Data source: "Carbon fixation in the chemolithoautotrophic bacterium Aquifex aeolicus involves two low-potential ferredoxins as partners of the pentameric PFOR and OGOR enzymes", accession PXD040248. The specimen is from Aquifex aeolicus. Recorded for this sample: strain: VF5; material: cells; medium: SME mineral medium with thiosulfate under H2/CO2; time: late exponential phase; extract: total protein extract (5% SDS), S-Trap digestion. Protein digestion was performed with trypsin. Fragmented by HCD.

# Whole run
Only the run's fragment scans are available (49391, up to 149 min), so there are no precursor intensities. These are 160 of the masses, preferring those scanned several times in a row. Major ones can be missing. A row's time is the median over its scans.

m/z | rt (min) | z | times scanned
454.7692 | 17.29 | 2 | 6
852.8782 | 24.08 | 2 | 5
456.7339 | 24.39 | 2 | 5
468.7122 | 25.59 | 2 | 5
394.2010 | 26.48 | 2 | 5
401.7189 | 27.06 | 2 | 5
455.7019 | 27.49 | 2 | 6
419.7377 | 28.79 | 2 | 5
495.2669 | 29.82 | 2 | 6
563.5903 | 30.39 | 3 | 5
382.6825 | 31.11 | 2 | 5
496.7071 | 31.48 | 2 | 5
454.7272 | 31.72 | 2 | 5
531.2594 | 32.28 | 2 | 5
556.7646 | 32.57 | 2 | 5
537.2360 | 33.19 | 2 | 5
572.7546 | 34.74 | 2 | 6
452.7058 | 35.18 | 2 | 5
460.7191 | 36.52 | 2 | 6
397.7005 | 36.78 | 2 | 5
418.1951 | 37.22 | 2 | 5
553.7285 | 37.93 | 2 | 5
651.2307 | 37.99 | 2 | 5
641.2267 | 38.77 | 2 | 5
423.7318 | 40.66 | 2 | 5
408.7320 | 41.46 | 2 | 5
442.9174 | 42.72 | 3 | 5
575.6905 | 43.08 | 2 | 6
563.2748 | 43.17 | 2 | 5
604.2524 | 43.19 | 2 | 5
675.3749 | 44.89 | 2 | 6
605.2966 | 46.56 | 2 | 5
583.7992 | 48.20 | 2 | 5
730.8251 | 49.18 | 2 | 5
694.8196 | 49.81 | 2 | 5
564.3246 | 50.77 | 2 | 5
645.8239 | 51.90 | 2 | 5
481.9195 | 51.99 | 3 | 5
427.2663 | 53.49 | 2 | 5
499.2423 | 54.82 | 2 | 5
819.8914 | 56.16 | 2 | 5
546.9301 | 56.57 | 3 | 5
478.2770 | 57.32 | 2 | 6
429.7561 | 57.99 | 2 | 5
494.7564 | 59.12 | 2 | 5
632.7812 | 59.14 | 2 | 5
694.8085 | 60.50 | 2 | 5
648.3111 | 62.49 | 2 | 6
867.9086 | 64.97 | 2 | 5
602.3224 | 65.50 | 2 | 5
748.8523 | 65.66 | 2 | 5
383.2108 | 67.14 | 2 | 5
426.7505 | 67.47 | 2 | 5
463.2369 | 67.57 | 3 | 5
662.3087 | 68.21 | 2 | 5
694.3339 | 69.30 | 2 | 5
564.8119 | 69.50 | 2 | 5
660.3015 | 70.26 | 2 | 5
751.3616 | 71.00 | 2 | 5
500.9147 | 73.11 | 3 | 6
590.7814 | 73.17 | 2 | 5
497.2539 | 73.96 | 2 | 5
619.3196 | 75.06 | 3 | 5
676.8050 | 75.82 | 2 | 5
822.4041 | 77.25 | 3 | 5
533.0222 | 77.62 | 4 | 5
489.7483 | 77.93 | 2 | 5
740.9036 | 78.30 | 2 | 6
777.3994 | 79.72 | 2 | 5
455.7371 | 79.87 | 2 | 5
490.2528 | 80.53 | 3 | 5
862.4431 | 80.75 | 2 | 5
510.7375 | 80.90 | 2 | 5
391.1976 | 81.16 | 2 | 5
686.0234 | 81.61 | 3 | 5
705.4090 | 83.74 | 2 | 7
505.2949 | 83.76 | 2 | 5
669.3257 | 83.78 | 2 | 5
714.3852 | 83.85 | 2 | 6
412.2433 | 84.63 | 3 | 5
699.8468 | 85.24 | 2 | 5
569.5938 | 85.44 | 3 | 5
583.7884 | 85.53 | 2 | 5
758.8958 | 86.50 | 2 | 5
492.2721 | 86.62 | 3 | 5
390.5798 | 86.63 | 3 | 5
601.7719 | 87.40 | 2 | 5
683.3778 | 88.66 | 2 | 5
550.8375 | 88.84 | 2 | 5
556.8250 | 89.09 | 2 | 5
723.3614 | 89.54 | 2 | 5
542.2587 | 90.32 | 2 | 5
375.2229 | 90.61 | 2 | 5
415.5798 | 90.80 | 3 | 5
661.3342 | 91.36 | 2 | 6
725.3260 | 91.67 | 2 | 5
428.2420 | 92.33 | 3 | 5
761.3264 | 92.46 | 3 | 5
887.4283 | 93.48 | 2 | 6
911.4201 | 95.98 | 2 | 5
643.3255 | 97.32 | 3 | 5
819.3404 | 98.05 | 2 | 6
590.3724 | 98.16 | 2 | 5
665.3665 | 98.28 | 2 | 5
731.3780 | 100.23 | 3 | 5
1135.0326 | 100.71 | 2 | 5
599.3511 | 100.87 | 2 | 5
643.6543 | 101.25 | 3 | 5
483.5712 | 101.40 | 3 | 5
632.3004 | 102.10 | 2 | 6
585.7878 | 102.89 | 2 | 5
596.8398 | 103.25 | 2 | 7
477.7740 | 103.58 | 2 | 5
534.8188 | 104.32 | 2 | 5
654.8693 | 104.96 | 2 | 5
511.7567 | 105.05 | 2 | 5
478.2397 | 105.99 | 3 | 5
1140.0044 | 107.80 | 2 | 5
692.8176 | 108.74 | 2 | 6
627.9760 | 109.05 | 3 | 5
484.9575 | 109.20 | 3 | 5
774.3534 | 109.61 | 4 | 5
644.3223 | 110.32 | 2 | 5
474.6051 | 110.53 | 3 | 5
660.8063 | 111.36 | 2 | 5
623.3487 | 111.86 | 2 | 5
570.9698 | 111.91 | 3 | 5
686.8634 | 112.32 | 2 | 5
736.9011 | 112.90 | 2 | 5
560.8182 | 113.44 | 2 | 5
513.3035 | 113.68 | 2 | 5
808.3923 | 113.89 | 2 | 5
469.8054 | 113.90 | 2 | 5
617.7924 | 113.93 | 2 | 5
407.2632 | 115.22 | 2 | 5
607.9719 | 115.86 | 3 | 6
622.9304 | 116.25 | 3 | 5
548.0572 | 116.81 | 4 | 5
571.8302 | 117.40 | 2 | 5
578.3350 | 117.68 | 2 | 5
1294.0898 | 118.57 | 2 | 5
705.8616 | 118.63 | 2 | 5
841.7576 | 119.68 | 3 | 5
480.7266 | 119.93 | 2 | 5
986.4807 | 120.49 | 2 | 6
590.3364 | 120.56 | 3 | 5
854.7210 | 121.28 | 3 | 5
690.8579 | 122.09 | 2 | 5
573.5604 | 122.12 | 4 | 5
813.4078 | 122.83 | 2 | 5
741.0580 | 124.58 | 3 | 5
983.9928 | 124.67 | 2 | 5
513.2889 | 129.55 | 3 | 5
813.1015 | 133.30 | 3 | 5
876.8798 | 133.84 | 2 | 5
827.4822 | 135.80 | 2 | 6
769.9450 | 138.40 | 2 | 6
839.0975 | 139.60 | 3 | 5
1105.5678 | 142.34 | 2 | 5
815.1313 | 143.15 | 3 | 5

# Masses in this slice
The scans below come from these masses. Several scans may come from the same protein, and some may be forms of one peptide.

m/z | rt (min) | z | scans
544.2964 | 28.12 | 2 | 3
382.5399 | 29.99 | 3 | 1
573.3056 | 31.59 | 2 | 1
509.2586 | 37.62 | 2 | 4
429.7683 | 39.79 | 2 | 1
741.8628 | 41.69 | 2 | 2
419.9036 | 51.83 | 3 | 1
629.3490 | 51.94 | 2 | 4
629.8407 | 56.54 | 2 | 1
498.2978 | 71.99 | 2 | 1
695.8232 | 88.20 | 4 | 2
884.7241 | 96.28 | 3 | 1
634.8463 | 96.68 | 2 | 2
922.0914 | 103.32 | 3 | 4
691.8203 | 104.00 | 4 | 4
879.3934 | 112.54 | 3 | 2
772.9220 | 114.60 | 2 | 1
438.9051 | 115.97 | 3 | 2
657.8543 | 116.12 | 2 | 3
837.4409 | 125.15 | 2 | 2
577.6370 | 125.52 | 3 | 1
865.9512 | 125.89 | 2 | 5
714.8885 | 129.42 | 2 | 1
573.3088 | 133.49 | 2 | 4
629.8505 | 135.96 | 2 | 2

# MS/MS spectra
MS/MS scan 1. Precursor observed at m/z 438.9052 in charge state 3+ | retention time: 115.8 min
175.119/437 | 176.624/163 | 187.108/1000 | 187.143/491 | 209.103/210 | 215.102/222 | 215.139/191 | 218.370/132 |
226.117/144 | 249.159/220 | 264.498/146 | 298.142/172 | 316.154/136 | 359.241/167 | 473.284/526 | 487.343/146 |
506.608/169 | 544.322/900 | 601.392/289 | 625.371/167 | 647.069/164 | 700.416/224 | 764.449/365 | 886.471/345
Assignment: DVTLGEGVANALR
ID confidence: 0.99
Other contenders: -
Ions assigned: 175.12: y1; 187.11: a2; 187.14: TL-CO internal; 215.10: b2; 215.14: TL internal; 298.14: b3-H2O; 316.15: b3; 359.24: y3; 473.28: y4; 544.32: y5; 700.42: y7; 886.47: y9

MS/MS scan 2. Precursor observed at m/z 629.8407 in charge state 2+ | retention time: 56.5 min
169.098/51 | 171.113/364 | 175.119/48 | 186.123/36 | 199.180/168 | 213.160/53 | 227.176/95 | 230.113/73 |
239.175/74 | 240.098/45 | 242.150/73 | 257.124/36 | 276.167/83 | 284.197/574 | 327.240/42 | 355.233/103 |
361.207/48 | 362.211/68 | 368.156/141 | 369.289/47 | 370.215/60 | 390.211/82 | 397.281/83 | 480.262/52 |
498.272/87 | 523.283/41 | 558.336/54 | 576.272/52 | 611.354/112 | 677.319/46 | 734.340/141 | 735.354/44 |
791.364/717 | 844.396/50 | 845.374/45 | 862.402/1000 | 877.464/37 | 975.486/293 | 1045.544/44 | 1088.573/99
Assignment: AVLIAGGTAN(deam)NTR
ID confidence: 0.90
Other contenders: AVLIAGGTANN(deam)TR (0.10)
These differ only in where the modification sits.
Ions assigned under the best match: 171.11: b2; 175.12: y1; 199.18: LI-CO internal; 213.16: VL internal; 227.18: LI internal; 230.11: GTA internal; 242.15: IAG internal; 276.17: y2; 284.20: b3; 355.23: LIAG internal; 369.29: a4; 390.21: y3; 397.28: b4; 576.27: y5; 677.32: y6; 734.34: y7; 791.36: y8; 844.40: y9-H2O; 845.37: y9-NH3; 862.40: y9; 975.49: y10; 1088.57: y11

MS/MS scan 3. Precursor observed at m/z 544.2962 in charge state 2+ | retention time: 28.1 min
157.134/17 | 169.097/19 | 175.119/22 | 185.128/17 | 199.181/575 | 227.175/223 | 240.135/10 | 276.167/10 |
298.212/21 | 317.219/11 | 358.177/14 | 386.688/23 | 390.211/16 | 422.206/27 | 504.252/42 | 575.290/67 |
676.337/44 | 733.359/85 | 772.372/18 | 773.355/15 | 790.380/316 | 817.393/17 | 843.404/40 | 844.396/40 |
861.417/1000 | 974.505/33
Relative to scan 2, this peptide measures about 171.09 Da lighter. The peaks in common include scan 2's y1, y2 and y3.
Assignment: LIAGGTANNTR
ID confidence: 0.99
Other contenders: -
Ions assigned: 157.13: IA-CO internal; 175.12: y1; 185.13: IA internal; 199.18: a2; 227.18: b2; 276.17: y2; 298.21: b3; 358.18: y7-H2O(2+); 386.69: y8-H2O(2+); 390.21: y3; 422.21: y9-H2O(2+); 504.25: y4; 575.29: y5; 676.34: y6; 733.36: y7; 772.37: y8-H2O; 773.36: y8-NH3; 790.38: y8; 843.40: y9-H2O; 844.40: y9-NH3; 861.42: y9; 974.51: y10

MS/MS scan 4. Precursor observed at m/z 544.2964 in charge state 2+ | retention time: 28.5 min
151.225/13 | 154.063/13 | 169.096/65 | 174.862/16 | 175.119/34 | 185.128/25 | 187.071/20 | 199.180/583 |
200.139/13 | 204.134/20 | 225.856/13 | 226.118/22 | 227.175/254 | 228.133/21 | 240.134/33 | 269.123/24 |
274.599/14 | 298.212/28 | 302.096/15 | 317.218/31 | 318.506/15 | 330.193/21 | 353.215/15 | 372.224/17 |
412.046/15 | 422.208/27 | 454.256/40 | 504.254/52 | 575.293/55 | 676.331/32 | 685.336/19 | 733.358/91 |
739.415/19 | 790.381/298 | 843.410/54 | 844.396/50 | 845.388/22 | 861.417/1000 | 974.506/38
Same precursor as scan 3 and at about the same time. Recurring here: scan 3's y1, y4, y5, y6, y7, y8, y9 and y10.
Assignment: LIAGGTANNTR
ID confidence: 0.99
Other contenders: -
Ions assigned: 175.12: y1; 185.13: IA internal; 199.18: a2; 227.18: b2; 298.21: b3; 422.21: y9-H2O(2+); 504.25: y4; 575.29: y5; 676.33: y6; 733.36: y7; 790.38: y8; 843.41: y9-H2O; 844.40: y9-NH3; 861.42: y9; 974.51: y10

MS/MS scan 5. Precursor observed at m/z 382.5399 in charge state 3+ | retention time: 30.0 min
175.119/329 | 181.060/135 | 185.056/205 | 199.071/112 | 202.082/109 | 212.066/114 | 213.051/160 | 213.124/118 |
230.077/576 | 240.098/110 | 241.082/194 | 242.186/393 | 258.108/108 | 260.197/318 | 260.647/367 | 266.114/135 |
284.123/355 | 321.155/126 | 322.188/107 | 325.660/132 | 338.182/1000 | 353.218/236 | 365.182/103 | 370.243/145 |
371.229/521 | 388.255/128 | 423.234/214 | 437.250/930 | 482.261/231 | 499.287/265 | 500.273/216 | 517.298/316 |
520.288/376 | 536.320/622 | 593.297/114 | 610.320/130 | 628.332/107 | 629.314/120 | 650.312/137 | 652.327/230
Assignment: KLEEEEQIK
ID confidence: 0.99
Other contenders: -
Ions assigned: 242.19: b2; 260.20: y2; 353.22: b3-H2O; 370.24: y3-H2O; 371.23: b3; 388.26: y3; 482.26: b4-H2O; 499.29: y4-H2O; 500.27: b4; 517.30: y4; 628.33: y5-H2O; 629.31: b5

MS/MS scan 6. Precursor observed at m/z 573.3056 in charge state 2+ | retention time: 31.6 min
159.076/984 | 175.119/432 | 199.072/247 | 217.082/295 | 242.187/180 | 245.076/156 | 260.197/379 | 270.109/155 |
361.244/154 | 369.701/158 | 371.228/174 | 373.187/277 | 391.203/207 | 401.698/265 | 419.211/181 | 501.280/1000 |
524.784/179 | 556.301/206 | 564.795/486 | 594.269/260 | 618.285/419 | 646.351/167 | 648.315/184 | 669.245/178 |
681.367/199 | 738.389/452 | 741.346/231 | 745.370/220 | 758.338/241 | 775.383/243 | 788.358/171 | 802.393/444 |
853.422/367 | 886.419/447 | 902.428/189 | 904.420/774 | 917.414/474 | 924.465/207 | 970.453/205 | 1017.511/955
The same neutral mass as scan 5, in a different charge state, but 2 min later. Shared peaks include that scan's b2, b3 and y2.
Assignment: KLEEEEQIK
ID confidence: 0.99
Other contenders: -
Ions assigned: 242.19: b2; 260.20: y2; 371.23: b3; 564.80: parent-NH3(2+); 775.38: y6; 886.42: b7; 904.42: y7; 1017.51: y8

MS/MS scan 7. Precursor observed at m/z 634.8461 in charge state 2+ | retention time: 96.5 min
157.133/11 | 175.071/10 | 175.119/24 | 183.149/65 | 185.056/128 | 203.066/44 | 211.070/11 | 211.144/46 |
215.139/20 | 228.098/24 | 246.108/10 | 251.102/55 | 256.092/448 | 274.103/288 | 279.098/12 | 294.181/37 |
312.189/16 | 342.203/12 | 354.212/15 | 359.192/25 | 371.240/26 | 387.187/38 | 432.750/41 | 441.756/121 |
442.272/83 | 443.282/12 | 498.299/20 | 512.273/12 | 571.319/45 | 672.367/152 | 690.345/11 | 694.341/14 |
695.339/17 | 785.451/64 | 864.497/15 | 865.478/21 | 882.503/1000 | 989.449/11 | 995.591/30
Assignment: DSALPLTEAPVR
ID confidence: 0.99
Other contenders: -
Ions assigned: 175.07: a2; 175.12: y1; 183.15: LP-CO internal; 185.06: b2-H2O; 203.07: b2; 211.14: LP internal; 215.14: LT internal; 246.11: a3; 256.09: b3-H2O; 274.10: b3; 294.18: PLT-H2O internal; 312.19: PLT internal; 354.21: y3-NH3; 359.19: a4; 371.24: y3; 387.19: b4; 432.75: y8-H2O(2+); 441.76: y8(2+); 442.27: y4; 498.30: y9(2+); 512.27: PLTEA internal; 571.32: y5; 672.37: y6; 785.45: y7; 864.50: y8-H2O; 865.48: y8-NH3; 882.50: y8; 995.59: y9

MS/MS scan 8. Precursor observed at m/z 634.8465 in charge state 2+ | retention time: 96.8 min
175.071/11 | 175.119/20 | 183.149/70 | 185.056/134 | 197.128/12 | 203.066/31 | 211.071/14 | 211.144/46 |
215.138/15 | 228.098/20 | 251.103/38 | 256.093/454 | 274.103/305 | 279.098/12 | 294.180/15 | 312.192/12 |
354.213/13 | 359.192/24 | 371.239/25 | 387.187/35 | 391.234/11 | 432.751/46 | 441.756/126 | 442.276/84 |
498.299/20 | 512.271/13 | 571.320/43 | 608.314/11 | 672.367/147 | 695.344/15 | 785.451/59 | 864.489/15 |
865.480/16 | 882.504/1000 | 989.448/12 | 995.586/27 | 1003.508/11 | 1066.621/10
The same precursor as scan 7 and at about the same time. Recurring here: scan 7's y4, y5, y6, y7, y8, y8(2+), y9 and y9(2+).
Assignment: DSALPLTEAPVR
ID confidence: 0.99
Other contenders: -
Ions assigned: 175.07: a2; 175.12: y1; 183.15: LP-CO internal; 185.06: b2-H2O; 197.13: PV internal; 203.07: b2; 211.14: LP internal; 215.14: LT internal; 256.09: b3-H2O; 274.10: b3; 294.18: PLT-H2O internal; 312.19: PLT internal; 354.21: y3-NH3; 359.19: a4; 371.24: y3; 387.19: b4; 432.75: y8-H2O(2+); 441.76: y8(2+); 442.28: y4; 498.30: y9(2+); 512.27: PLTEA internal; 571.32: y5; 672.37: y6; 785.45: y7; 864.49: y8-H2O; 865.48: y8-NH3; 882.50: y8; 995.59: y9; 1066.62: y10

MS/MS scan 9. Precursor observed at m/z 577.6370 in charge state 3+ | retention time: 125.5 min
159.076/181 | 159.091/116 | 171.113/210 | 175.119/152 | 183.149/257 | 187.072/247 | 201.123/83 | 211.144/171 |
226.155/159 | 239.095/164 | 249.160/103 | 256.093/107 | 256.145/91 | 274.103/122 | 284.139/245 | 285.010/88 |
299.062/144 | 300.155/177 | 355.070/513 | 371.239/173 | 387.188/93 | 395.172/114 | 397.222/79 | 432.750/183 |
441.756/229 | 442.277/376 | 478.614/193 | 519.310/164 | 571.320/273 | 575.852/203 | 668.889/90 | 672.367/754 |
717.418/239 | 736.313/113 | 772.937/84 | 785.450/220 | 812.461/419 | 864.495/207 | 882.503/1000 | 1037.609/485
Relative to scan 8, the neutral mass is about 462.21 Da heavier. Recurring here: scan 8's y1, y3, y4, y5, y6, y7, y8 and y8(2+). Moved by the same mass: scan 8's b3 to 736.31 (b7 here).
Assignment: GEIYDSALPLTEAPVR
ID confidence: 0.99
Other contenders: -
Ions assigned: 159.08: a2; 175.12: y1; 183.15: LP-CO internal; 187.07: b2; 211.14: LP internal; 256.09: DSA-H2O internal; 274.10: DSA internal; 300.16: b3; 371.24: y3; 387.19: DSAL internal; 432.75: y8-H2O(2+); 441.76: y8(2+); 442.28: y4; 571.32: y5; 672.37: y6; 736.31: b7; 785.45: y7; 864.50: y8-H2O; 882.50: y8

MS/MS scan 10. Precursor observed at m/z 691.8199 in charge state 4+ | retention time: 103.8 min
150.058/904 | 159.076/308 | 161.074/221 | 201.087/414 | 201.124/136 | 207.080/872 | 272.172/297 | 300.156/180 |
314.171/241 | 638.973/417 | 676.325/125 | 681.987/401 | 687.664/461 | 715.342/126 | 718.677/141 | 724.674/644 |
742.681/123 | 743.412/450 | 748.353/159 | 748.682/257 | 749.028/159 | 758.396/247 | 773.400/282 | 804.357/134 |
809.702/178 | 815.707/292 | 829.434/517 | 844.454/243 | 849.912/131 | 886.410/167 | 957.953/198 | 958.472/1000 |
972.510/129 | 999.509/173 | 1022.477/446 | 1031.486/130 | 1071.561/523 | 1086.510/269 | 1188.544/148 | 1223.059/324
Assignment: KLEEEEQIKEGHTFTDEQASDLGM
ID confidence: 0.90
Other contenders: -
Ions assigned: 150.06: y1; 159.08: AS internal; 207.08: y2; 638.97: b16(3+); 681.99: b17(3+); 724.67: b18(3+); 748.35: b19(3+); 748.68: b19(3+) 13C; 815.71: b21(3+); 849.91: b14(2+); 886.41: b7; 957.95: b16(2+); 1022.48: b17(2+); 1086.51: b18(2+); 1223.06: b21(2+)

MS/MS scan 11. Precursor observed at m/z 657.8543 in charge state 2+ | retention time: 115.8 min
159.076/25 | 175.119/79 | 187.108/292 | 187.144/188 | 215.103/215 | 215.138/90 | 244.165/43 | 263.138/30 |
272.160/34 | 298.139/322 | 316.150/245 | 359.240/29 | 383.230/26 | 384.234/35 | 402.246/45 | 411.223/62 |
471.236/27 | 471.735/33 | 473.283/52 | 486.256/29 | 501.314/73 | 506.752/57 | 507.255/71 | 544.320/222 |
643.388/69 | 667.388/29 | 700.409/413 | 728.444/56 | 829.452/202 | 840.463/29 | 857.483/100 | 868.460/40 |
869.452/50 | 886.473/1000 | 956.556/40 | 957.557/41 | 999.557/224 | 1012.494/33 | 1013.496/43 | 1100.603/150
Same neutral mass as scan 1, in a different charge state and at about the same time. The peaks in common include scan 1's b2, b3, y1, y3, y4, y5, y7 and y9.
Assignment: DVTLGEGVANALR
ID confidence: 0.99
Other contenders: -
Ions assigned: 175.12: y1; 187.11: a2; 187.14: TL-CO internal; 215.10: b2; 215.14: TL internal; 272.16: TLG internal; 298.14: b3-H2O; 316.15: b3; 359.24: y3; 411.22: b4-H2O; 473.28: y4; 486.26: b5; 544.32: y5; 643.39: y6; 700.41: y7; 829.45: y8; 868.46: y9-H2O; 869.45: y9-NH3; 886.47: y9; 999.56: y10; 1100.60: y11

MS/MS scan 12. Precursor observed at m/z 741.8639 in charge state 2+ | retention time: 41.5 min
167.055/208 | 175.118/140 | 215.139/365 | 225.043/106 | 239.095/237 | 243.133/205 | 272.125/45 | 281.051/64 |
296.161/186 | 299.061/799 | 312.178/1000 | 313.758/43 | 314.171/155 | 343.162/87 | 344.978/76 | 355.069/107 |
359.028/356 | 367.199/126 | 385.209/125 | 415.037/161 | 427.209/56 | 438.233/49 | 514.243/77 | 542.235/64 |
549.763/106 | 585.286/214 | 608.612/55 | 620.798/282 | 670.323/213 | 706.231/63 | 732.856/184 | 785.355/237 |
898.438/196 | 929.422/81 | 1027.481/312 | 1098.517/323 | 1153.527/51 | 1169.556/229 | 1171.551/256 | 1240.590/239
Assignment: EIAAAEIDKDDHR
ID confidence: 0.99
Other contenders: -
Ions assigned: 175.12: y1; 215.14: a2; 243.13: b2; 272.13: AAE internal; 296.16: b3-H2O; 312.18: y2; 314.17: b3; 343.16: AAAE internal; 367.20: b4-H2O; 385.21: b4; 427.21: y3; 438.23: b5-H2O; 514.24: y8(2+); 542.24: y4; 549.76: y9(2+); 585.29: b6; 620.80: y11(2+); 670.32: y5; 732.86: parent-H2O(2+); 785.36: y6; 898.44: y7; 1027.48: y8; 1098.52: y9; 1153.53: b11-H2O; 1169.56: y10; 1171.55: b11; 1240.59: y11

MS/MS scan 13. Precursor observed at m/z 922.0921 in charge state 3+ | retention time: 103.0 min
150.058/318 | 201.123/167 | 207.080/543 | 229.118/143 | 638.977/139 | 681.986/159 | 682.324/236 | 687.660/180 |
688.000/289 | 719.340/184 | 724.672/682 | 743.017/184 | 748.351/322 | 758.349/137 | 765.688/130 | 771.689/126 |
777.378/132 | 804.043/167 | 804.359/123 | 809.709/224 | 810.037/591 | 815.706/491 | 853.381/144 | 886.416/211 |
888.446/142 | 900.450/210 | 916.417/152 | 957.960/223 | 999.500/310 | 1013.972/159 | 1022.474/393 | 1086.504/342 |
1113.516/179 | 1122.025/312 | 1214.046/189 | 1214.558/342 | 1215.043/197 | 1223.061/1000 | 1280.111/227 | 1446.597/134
The same neutral mass as scan 10, in a different charge state. Shared peaks include scan 10's b7, b16(2+), b17(2+), b18(2+), b21(2+), y1 and y2.
Assignment: KLEEEEQIKEGHTFTDEQASDLGM
ID confidence: 0.90
Other contenders: -
Ions assigned: 150.06: y1; 201.12: DL-CO internal; 207.08: y2; 229.12: DL internal; 758.35: b6; 886.42: b7; 900.45: b15(2+); 916.42: parent-NH3(3+); 957.96: b16(2+); 999.50: b8; 1013.97: b17-NH3(2+); 1022.47: b17(2+); 1086.50: b18(2+); 1113.52: b19-NH3(2+); 1122.03: b19(2+); 1214.05: b21-H2O(2+); 1214.56: b21-NH3(2+); 1223.06: b21(2+)

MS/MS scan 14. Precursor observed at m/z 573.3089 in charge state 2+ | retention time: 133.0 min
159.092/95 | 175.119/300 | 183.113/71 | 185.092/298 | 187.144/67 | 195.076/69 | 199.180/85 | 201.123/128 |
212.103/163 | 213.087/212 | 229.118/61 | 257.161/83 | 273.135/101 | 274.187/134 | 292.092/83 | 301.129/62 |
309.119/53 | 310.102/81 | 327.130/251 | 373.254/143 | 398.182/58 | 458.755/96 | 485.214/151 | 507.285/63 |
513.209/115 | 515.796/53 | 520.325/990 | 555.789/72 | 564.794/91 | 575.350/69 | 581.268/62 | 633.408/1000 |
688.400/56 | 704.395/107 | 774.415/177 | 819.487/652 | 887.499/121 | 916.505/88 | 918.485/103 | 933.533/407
Assignment: DPNWIFVVR
ID confidence: 0.99
Other contenders: -
Ions assigned: 159.09: W immonium; 175.12: y1; 185.09: a2; 195.08: b2-H2O; 212.10: PN internal; 213.09: b2; 257.16: y2-NH3; 273.14: NW-CO internal; 274.19: y2; 301.13: NW internal; 309.12: b3-H2O; 310.10: b3-NH3; 327.13: b3; 373.25: y3; 398.18: PNW internal; 458.76: y7-NH3(2+); 485.21: a4; 507.29: y8-NH3(2+); 513.21: b4; 515.80: y8(2+); 520.33: y4; 564.79: parent-NH3(2+); 633.41: y5; 819.49: y6; 916.51: y7-NH3; 933.53: y7

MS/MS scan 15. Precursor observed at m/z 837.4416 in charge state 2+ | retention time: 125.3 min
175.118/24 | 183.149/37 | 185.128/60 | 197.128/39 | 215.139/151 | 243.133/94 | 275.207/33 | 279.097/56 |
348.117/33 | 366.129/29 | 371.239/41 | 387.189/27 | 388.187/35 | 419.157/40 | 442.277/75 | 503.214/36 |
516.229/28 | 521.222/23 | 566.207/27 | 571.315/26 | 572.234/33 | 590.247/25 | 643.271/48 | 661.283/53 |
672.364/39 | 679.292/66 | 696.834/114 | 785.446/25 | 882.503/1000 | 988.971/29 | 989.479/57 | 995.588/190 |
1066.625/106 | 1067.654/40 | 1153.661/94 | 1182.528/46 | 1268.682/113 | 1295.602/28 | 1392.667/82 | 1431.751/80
Compared with scan 9, the neutral mass is about 57.02 Da lighter. The peaks in common include scan 9's y1, y3, y4, y5, y6, y7 and y8. Moved by the same mass: that scan's b3 to 243.13 (b2 here), b7 to 679.29 (b6 here).
Assignment: EIYDSALPLTEAPVR
ID confidence: 0.99
Other contenders: -
Ions assigned: 175.12: y1; 185.13: AL internal; 197.13: PV internal; 215.14: a2; 243.13: b2; 279.10: YD internal; 348.12: YDS-H2O internal; 366.13: YDS internal; 371.24: y3; 387.19: DSAL internal; 388.19: b3-H2O; 442.28: y4; 503.21: b4-H2O; 521.22: b4; 571.32: y5; 590.25: b5-H2O; 661.28: b6-H2O; 672.36: y6; 679.29: b6; 785.45: y7; 882.50: y8; 995.59: y9; 1066.63: y10; 1153.66: y11; 1268.68: y12; 1431.75: y13

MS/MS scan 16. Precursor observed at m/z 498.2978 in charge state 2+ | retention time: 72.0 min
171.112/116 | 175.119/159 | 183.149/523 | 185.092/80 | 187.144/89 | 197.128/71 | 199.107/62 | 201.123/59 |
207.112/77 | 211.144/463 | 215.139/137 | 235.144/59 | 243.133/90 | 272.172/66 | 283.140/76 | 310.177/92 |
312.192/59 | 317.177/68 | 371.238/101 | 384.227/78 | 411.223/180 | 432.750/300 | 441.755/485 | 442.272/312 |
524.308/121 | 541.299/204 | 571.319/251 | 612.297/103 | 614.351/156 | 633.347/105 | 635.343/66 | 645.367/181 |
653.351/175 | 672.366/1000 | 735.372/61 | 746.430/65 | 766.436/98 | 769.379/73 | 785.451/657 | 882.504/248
Against scan 7, the neutral mass is about 273.10 Da lighter. The peaks in common include that scan's y1, y3, y4, y5, y6, y7, y8 and y8(2+).
Assignment: LPLTEAPVR
ID confidence: 0.99
Other contenders: -
Ions assigned: 175.12: y1; 183.15: a2; 187.14: LT-CO internal; 197.13: PV internal; 211.14: b2; 215.14: LT internal; 312.19: PLT internal; 371.24: y3; 384.23: y7-H2O(2+); 432.75: y8-H2O(2+); 441.76: y8(2+); 442.27: y4; 571.32: y5; 672.37: y6; 785.45: y7; 882.50: y8

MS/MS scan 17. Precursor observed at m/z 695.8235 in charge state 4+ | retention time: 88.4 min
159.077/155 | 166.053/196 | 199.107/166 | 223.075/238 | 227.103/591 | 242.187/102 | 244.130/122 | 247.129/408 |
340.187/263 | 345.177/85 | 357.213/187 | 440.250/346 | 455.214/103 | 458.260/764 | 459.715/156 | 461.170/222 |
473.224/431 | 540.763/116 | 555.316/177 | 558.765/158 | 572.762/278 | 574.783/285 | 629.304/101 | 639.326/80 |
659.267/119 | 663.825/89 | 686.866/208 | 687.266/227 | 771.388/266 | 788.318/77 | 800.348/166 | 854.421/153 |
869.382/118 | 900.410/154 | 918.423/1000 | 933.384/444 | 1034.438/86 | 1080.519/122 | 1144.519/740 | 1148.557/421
Assignment: KLEEEEQIKEGHTFTDEQASDLGM(ox)
ID confidence: 0.60
Other contenders: another sequence or form (0.40)
Ions assigned: 159.08: y2-CH4SO; 166.05: y1; 223.08: y2; 242.19: b2; 629.30: b5; 869.38: b7-NH3
Apparently also in the isolation window: KDITPTDM(ox)PELD (2+, m/z 695.82): 244.13: b2; 247.13: y2; 357.21: b3; 458.26: b4; 473.22: y4; 555.32: b5; 771.39: b7; 918.42: b8; 933.38: y8; 1034.44: y9; 1144.52: b10

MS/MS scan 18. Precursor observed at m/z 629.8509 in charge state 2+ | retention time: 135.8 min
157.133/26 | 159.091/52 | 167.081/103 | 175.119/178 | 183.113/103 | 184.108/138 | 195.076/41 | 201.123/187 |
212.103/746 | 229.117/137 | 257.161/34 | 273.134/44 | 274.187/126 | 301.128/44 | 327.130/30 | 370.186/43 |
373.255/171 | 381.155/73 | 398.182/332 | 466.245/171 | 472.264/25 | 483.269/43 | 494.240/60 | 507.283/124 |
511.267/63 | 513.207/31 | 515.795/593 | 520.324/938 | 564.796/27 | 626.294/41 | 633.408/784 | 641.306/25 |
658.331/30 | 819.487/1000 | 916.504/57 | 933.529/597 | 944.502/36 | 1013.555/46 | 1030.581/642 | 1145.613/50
Compared with scan 14, this peptide measures about 113.08 Da heavier. Recurring here: that scan's y1, y2, y3, y4, y5, y6, y7 and y8(2+). Shifted by that mass: that scan's b4 to 626.29 (b5 here).
Assignment: LDPNWIFVVR
ID confidence: 0.99
Other contenders: -
Ions assigned: 159.09: W immonium; 175.12: y1; 184.11: PN-CO internal; 201.12: a2; 212.10: PN internal; 229.12: b2; 257.16: y2-NH3; 273.13: NW-CO internal; 274.19: y2; 301.13: NW internal; 327.13: DPN internal; 373.26: y3; 398.18: PNW internal; 507.28: y8-NH3(2+); 511.27: PNWI internal; 513.21: DPNW internal; 515.80: y8(2+); 520.32: y4; 564.80: y9-NH3(2+); 626.29: b5; 633.41: y5; 658.33: PNWIF internal; 819.49: y6; 916.50: y7-NH3; 933.53: y7; 1013.56: y8-NH3; 1030.58: y8; 1145.61: y9

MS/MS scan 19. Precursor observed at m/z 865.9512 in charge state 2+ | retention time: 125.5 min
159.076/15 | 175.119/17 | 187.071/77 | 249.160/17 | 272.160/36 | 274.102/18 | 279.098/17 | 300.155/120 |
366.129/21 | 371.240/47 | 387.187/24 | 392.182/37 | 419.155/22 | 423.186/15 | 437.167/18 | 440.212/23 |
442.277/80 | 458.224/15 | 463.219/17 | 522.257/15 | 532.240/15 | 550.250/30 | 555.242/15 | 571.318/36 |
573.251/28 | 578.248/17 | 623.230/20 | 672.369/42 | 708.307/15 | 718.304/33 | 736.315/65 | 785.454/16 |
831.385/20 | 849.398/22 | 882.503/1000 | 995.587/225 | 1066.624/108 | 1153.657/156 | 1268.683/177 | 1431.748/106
Same neutral mass as scan 9, at another charge and at about the same time. Recurring here: scan 9's b7, y1, y3, y4, y5, y6, y7 and y8.
Assignment: GEIYDSALPLTEAPVR
ID confidence: 0.99
Other contenders: -
Ions assigned: 159.08: a2; 175.12: y1; 187.07: b2; 272.16: a3; 274.10: DSA internal; 279.10: YD internal; 300.16: b3; 366.13: YDS internal; 371.24: y3; 387.19: DSAL internal; 392.18: IYD internal; 437.17: YDSA internal; 442.28: y4; 463.22: b4; 550.25: a5; 571.32: y5; 578.25: b5; 672.37: y6; 718.30: b7-H2O; 736.32: b7; 785.45: y7; 831.39: b8-H2O; 849.40: b8; 882.50: y8; 995.59: y9; 1066.62: y10; 1153.66: y11; 1268.68: y12; 1431.75: y13

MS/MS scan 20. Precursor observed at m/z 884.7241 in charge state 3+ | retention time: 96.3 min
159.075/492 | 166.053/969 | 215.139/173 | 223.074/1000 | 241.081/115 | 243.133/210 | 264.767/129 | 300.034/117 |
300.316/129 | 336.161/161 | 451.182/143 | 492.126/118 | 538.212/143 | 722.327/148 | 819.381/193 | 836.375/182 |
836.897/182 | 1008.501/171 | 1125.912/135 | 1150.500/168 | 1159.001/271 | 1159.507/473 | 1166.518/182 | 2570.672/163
Assignment: LEEEEQIKEGHTFTDEQASDLGM(ox)
ID confidence: 0.90
Other contenders: -
Ions assigned: 159.08: y2-CH4SO; 166.05: y1; 215.14: a2; 223.07: y2; 243.13: b2; 336.16: y3; 451.18: y4; 538.21: y5; 1150.50: b20-NH3(2+); 1159.00: b20(2+); 1159.51: b20(2+) 13C

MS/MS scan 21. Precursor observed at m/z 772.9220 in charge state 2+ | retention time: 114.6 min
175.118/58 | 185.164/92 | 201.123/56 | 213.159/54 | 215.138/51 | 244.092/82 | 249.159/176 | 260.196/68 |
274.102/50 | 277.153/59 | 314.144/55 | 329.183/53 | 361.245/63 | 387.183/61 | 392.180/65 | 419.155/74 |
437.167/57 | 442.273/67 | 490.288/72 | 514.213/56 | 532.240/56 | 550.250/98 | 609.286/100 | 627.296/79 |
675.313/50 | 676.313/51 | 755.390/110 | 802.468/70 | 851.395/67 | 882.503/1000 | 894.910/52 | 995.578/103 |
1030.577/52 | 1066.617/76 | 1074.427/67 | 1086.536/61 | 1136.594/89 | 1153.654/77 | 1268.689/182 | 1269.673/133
Relative to scan 15, this peptide measures about 129.04 Da lighter. Recurring here: that scan's y1, y4, y8, y9, y10, y11 and y12. Moved by the same mass: scan 15's b4 to 392.18 (b3 here), b6 to 550.25 (b5 here).
Assignment: IYDSALPLTEAPVR
ID confidence: 0.99
Other contenders: -
Ions assigned: 175.12: y1; 215.14: LT internal; 249.16: a2; 274.10: DSA internal; 277.15: b2; 387.18: DSAL internal; 392.18: b3; 437.17: YDSA internal; 442.27: y4; 532.24: b5-H2O; 550.25: b5; 882.50: y8; 995.58: y9; 1066.62: y10; 1153.65: y11; 1268.69: y12

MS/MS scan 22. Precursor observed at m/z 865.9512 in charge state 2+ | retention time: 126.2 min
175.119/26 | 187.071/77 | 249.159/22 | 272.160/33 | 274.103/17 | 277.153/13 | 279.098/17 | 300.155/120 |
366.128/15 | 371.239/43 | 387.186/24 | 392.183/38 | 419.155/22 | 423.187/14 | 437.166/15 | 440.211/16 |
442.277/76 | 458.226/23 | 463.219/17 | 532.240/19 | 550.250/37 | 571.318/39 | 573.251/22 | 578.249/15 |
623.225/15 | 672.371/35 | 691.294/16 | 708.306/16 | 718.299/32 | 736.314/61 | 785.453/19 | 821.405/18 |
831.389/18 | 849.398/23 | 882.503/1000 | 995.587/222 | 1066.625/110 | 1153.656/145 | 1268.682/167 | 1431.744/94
Same precursor as scan 19. The peaks in common include that scan's y6, y7, y8, y9, y10, y11, y12 and y13.
Assignment: GEIYDSALPLTEAPVR
ID confidence: 0.99
Other contenders: -
Ions assigned: 175.12: y1; 187.07: b2; 249.16: IY-CO internal; 272.16: a3; 274.10: DSA internal; 277.15: IY internal; 279.10: YD internal; 300.16: b3; 366.13: YDS internal; 371.24: y3; 387.19: DSAL internal; 392.18: IYD internal; 437.17: YDSA internal; 442.28: y4; 463.22: b4; 550.25: a5; 571.32: y5; 578.25: b5; 672.37: y6; 718.30: b7-H2O; 736.31: b7; 785.45: y7; 821.41: a8; 831.39: b8-H2O; 849.40: b8; 882.50: y8; 995.59: y9; 1066.63: y10; 1153.66: y11; 1268.68: y12; 1431.74: y13

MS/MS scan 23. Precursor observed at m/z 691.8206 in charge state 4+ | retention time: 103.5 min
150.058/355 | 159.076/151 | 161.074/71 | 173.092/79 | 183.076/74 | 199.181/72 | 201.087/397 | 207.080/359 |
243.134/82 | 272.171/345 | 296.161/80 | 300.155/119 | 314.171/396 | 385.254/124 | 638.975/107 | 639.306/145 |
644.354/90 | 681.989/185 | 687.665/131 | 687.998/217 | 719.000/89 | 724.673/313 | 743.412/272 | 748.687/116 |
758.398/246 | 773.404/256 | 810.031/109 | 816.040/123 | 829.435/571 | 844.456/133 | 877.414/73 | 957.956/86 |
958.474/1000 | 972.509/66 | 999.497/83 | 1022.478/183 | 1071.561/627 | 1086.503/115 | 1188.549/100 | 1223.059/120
The same neutral mass as scan 13, in a different charge state. Recurring here: scan 13's b8, b16(2+), b17(2+), b18(2+), b21(2+), y1 and y2.
Assignment: KLEEEEQIKEGHTFTDEQASDLGM
ID confidence: 0.90
Other contenders: -
Ions assigned: 150.06: y1; 207.08: y2; 638.98: b16(3+); 639.31: b16(3+) 13C; 681.99: b17(3+); 724.67: b18(3+); 957.96: b16(2+); 999.50: b8; 1022.48: b17(2+); 1086.50: b18(2+); 1223.06: b21(2+)

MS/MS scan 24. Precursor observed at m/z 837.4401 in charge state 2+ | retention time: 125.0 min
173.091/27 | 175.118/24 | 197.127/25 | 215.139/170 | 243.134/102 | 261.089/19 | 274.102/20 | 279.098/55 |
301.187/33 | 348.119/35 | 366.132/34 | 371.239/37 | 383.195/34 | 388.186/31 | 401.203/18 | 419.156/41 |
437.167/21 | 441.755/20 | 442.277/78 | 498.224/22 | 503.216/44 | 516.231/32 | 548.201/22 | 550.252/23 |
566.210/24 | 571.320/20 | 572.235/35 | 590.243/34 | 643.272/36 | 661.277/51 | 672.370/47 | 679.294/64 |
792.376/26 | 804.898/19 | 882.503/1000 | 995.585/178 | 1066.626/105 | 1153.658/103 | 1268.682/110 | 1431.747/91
The same precursor as scan 15 and at about the same time. The peaks in common include that scan's y5, y6, y8, y9, y10, y11, y12 and y13.
Assignment: EIYDSALPLTEAPVR
ID confidence: 0.99
Other contenders: -
Ions assigned: 175.12: y1; 197.13: PV internal; 215.14: a2; 243.13: b2; 274.10: DSA internal; 279.10: YD internal; 348.12: YDS-H2O internal; 366.13: YDS internal; 371.24: y3; 388.19: b3-H2O; 437.17: YDSA internal; 441.76: y8(2+); 442.28: y4; 503.22: b4-H2O; 571.32: y5; 590.24: b5-H2O; 661.28: b6-H2O; 672.37: y6; 679.29: b6; 792.38: b7; 882.50: y8; 995.59: y9; 1066.63: y10; 1153.66: y11; 1268.68: y12; 1431.75: y13

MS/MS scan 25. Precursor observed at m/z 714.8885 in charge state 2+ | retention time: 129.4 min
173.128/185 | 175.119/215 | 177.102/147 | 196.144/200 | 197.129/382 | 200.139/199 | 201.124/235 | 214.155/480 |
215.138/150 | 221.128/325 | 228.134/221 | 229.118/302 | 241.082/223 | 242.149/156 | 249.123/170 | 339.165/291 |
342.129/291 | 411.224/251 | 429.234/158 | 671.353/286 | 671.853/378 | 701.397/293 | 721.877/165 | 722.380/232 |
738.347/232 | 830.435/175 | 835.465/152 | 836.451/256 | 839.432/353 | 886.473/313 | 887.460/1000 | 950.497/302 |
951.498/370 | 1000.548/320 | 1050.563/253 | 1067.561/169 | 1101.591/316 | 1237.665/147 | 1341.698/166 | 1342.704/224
Assignment: IDVTLGEGVAN(deam)ALR
ID confidence: 0.85
Other contenders: another sequence or form (0.15)
Ions assigned: 175.12: y1; 201.12: a2; 228.13: GVA internal; 229.12: b2; 411.22: b4-H2O; 429.23: b4; 701.40: y7; 830.44: y8; 887.46: y9; 1000.55: y10; 1101.59: y11

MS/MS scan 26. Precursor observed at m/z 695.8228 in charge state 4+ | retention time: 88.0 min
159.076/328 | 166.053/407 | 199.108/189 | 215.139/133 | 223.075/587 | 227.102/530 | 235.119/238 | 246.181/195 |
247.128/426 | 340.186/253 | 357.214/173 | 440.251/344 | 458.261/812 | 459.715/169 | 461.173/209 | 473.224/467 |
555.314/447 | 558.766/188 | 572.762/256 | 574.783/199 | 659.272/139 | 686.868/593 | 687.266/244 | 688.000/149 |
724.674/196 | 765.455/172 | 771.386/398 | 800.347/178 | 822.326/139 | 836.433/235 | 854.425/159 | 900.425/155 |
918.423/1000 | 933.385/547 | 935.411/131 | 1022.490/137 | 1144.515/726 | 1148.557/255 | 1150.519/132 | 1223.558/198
Assignment: KLEEEEQIKEGHTFTDEQASDLGM(ox)
ID confidence: 0.60
Other contenders: another sequence or form (0.40)
Ions assigned: 159.08: y2-CH4SO; 166.05: y1; 223.08: y2; 724.67: b18(3+); 1022.49: b17(2+)

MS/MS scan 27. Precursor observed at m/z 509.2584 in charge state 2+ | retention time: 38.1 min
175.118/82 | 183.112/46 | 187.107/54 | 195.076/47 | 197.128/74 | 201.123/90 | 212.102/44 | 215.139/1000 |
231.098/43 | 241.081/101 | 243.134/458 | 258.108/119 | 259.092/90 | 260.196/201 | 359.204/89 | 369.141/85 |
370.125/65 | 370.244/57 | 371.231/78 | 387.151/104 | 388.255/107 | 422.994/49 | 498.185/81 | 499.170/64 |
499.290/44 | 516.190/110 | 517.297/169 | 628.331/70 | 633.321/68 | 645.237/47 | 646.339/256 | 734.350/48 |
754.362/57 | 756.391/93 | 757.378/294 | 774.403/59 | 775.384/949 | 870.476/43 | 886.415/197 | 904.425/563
Relative to scan 6, the neutral mass is about 128.09 Da lighter. Recurring here: that scan's y2, y6 and y7. Moved by the same mass: scan 6's b3 to 243.13 (b2 here).
Assignment: LEEEEQIK
ID confidence: 0.99
Other contenders: -
Ions assigned: 215.14: a2; 231.10: EE-CO internal; 241.08: EE-H2O internal; 243.13: b2; 258.11: EQ internal; 259.09: EE internal; 260.20: y2; 369.14: EEQ-H2O internal; 370.24: y3-H2O; 371.23: y3-NH3; 387.15: EEQ internal; 388.26: y3; 499.29: y4-H2O; 516.19: EEEQ internal; 517.30: y4; 628.33: y5-H2O; 646.34: y5; 757.38: y6-H2O; 775.38: y6; 886.42: y7-H2O; 904.43: y7

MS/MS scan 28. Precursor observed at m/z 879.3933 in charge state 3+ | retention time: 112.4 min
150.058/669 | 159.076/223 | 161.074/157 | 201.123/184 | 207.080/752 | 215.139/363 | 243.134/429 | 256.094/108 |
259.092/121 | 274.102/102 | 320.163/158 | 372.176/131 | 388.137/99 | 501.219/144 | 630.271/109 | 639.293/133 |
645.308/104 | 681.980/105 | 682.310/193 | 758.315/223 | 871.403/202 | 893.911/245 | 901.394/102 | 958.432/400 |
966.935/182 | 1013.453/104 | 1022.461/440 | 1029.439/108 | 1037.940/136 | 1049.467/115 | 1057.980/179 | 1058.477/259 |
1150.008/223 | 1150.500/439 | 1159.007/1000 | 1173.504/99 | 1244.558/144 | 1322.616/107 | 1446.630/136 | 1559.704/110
Compared with scan 20, this peptide measures about 15.99 Da lighter. The peaks in common include scan 20's b2 and b20(2+). Shifted by that mass: scan 20's y1 to 150.06, y2 to 207.08, y3 to 320.16.
Assignment: LEEEEQIKEGHTFTDEQASDLGM
ID confidence: 0.99
Other contenders: -
Ions assigned: 150.06: y1; 159.08: AS internal; 207.08: y2; 215.14: a2; 243.13: b2; 256.09: ASD-H2O internal; 259.09: EE internal; 274.10: ASD internal; 320.16: y3; 372.18: b3; 388.14: EEE internal; 501.22: b4; 758.32: b6; 871.40: b7; 893.91: b15(2+); 958.43: b16(2+); 1013.45: b17-H2O(2+); 1022.46: b17(2+); 1049.47: b18-NH3(2+); 1057.98: b18(2+); 1058.48: b18(2+) 13C; 1150.01: b20-H2O(2+); 1150.50: b20-NH3(2+); 1159.01: b20(2+); 1322.62: b11

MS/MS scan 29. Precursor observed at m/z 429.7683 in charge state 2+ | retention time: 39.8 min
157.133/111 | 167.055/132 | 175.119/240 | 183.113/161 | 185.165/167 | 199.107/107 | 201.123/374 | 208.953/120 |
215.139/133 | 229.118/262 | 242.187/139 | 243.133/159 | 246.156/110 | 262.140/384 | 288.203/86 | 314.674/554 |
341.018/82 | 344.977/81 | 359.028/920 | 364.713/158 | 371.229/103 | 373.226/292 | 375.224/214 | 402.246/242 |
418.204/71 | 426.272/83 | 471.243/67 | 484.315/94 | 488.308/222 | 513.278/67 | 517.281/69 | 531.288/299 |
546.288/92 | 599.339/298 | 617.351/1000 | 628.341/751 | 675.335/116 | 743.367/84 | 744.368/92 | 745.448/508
Assignment: LKELLDK
ID confidence: 0.95
Other contenders: -
Ions assigned: 242.19: b2; 262.14: y2; 364.71: y6-NH3(2+); 371.23: b3; 373.23: y6(2+); 375.22: y3; 471.24: ELLD internal; 484.32: b4; 488.31: y4; 599.34: y5-H2O; 617.35: y5; 745.45: y6

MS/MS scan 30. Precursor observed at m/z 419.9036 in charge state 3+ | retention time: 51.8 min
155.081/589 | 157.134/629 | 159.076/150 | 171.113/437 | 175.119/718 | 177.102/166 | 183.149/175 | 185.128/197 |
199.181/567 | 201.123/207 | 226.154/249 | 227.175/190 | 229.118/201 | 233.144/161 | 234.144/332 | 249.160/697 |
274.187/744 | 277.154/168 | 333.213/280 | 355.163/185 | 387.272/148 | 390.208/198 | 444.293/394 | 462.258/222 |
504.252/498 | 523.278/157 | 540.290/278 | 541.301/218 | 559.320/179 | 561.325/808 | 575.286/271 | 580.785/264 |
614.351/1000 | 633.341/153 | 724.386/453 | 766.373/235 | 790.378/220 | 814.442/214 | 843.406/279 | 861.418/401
Relative to scan 2, the neutral mass is about 0.98 Da lighter. The peaks in common include scan 2's b2, y1 and y3. Shifted by that mass: scan 2's y5 to 575.29, y8 to 790.38, y9 to 861.42.
Assignment: AVLIAGGTANNTR
ID confidence: 0.99
Other contenders: -
Ions assigned: 171.11: b2; 175.12: y1; 390.21: y3; 504.25: y4; 575.29: y5; 790.38: y8; 843.41: y9-H2O; 861.42: y9

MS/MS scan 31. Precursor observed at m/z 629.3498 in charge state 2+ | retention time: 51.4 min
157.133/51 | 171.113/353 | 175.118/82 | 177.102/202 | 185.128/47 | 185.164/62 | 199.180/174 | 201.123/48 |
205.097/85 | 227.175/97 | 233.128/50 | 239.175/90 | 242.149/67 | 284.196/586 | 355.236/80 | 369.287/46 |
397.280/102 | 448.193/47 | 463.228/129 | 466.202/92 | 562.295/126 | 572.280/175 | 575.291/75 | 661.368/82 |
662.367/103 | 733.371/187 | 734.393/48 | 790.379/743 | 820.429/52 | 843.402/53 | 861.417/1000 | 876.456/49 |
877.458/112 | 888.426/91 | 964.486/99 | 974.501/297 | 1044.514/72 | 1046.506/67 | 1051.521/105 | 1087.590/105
The same neutral mass as scan 30, at another charge and at about the same time. Recurring here: that scan's b2, y1, y5, y8 and y9.
Assignment: AVLIAGGTANNTR
ID confidence: 0.99
Other contenders: -
Ions assigned: 157.13: IA-CO internal; 171.11: b2; 175.12: y1; 185.13: IA internal; 199.18: LI-CO internal; 227.18: LI internal; 242.15: IAG internal; 284.20: b3; 355.24: LIAG internal; 369.29: a4; 397.28: b4; 575.29: y5; 790.38: y8; 843.40: y9-H2O; 861.42: y9; 974.50: y10; 1087.59: y11

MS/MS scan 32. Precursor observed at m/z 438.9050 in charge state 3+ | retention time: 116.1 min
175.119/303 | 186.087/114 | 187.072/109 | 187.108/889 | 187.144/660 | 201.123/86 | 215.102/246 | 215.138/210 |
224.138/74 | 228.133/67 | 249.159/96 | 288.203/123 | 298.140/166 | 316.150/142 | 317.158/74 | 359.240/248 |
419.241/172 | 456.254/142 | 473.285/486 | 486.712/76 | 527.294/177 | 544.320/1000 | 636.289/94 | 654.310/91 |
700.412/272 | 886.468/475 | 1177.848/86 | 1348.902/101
The same precursor as scan 1 and at about the same time. Shared peaks include that scan's b2, b3, y1, y3, y4, y5, y7 and y9.
Assignment: DVTLGEGVANALR
ID confidence: 0.99
Other contenders: -
Ions assigned: 175.12: y1; 186.09: AN internal; 187.07: GE internal; 187.11: a2; 187.14: TL-CO internal; 201.12: VT internal; 215.10: b2; 215.14: TL internal; 228.13: GVA internal; 288.20: y2; 298.14: b3-H2O; 316.15: b3; 359.24: y3; 456.25: y4-NH3; 473.29: y4; 527.29: y5-NH3; 544.32: y5; 654.31: b7-H2O; 700.41: y7; 886.47: y9

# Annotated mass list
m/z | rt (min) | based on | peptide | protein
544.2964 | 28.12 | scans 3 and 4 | LIAGGTANNTR | sucC1
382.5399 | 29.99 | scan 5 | KLEEEEQIK | sucC1
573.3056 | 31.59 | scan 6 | KLEEEEQIK | sucC1
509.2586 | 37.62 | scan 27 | LEEEEQIK | sucC1
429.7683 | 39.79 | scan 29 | LKELLDK | sucC1
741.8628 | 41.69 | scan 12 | EIAAAEIDKDDHR | sucC1
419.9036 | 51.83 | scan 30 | AVLIAGGTANNTR | sucC1
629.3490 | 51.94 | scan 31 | AVLIAGGTANNTR | sucC1
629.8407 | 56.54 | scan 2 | AVLIAGGTAN(deam)NTR (site uncertain) | sucC1
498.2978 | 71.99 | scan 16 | LPLTEAPVR | sucC1
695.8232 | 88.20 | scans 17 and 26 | KLEEEEQIKEGHTFTDEQASDLGM(ox) (uncertain) | sucC1, if the peptide is right
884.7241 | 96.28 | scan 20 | LEEEEQIKEGHTFTDEQASDLGM(ox) | sucC1
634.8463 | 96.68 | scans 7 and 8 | DSALPLTEAPVR | sucC1
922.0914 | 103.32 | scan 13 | KLEEEEQIKEGHTFTDEQASDLGM | sucC1
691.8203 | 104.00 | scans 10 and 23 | KLEEEEQIKEGHTFTDEQASDLGM | sucC1
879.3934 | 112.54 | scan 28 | LEEEEQIKEGHTFTDEQASDLGM | sucC1
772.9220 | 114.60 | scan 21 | IYDSALPLTEAPVR | sucC1
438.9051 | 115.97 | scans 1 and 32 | DVTLGEGVANALR | sucC1
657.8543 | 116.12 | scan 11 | DVTLGEGVANALR | sucC1
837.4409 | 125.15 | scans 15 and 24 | EIYDSALPLTEAPVR | sucC1
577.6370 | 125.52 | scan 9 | GEIYDSALPLTEAPVR | sucC1
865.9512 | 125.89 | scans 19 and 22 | GEIYDSALPLTEAPVR | sucC1
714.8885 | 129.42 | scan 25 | IDVTLGEGVAN(deam)ALR | sucC1
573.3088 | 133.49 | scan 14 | DPNWIFVVR | sucC1
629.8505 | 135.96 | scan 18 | LDPNWIFVVR | sucC1

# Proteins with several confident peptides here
- Scans 1, 2, 3, 4, 5, 6, 7, 8, 9, 10, 11, 12, 13, 14, 15, 16, 18, 19, 20, 21, 22, 23, 24, 25, 27, 28, 29, 30, 31 and 32: 17 peptides of Succinyl-CoA ligase beta subunit (sucC1, O67330). These scans cover residues 240-252, 319-345, 353-362, 386-408 and 413-436 of its 436 residues. Scans 17 and 26 may belong here too.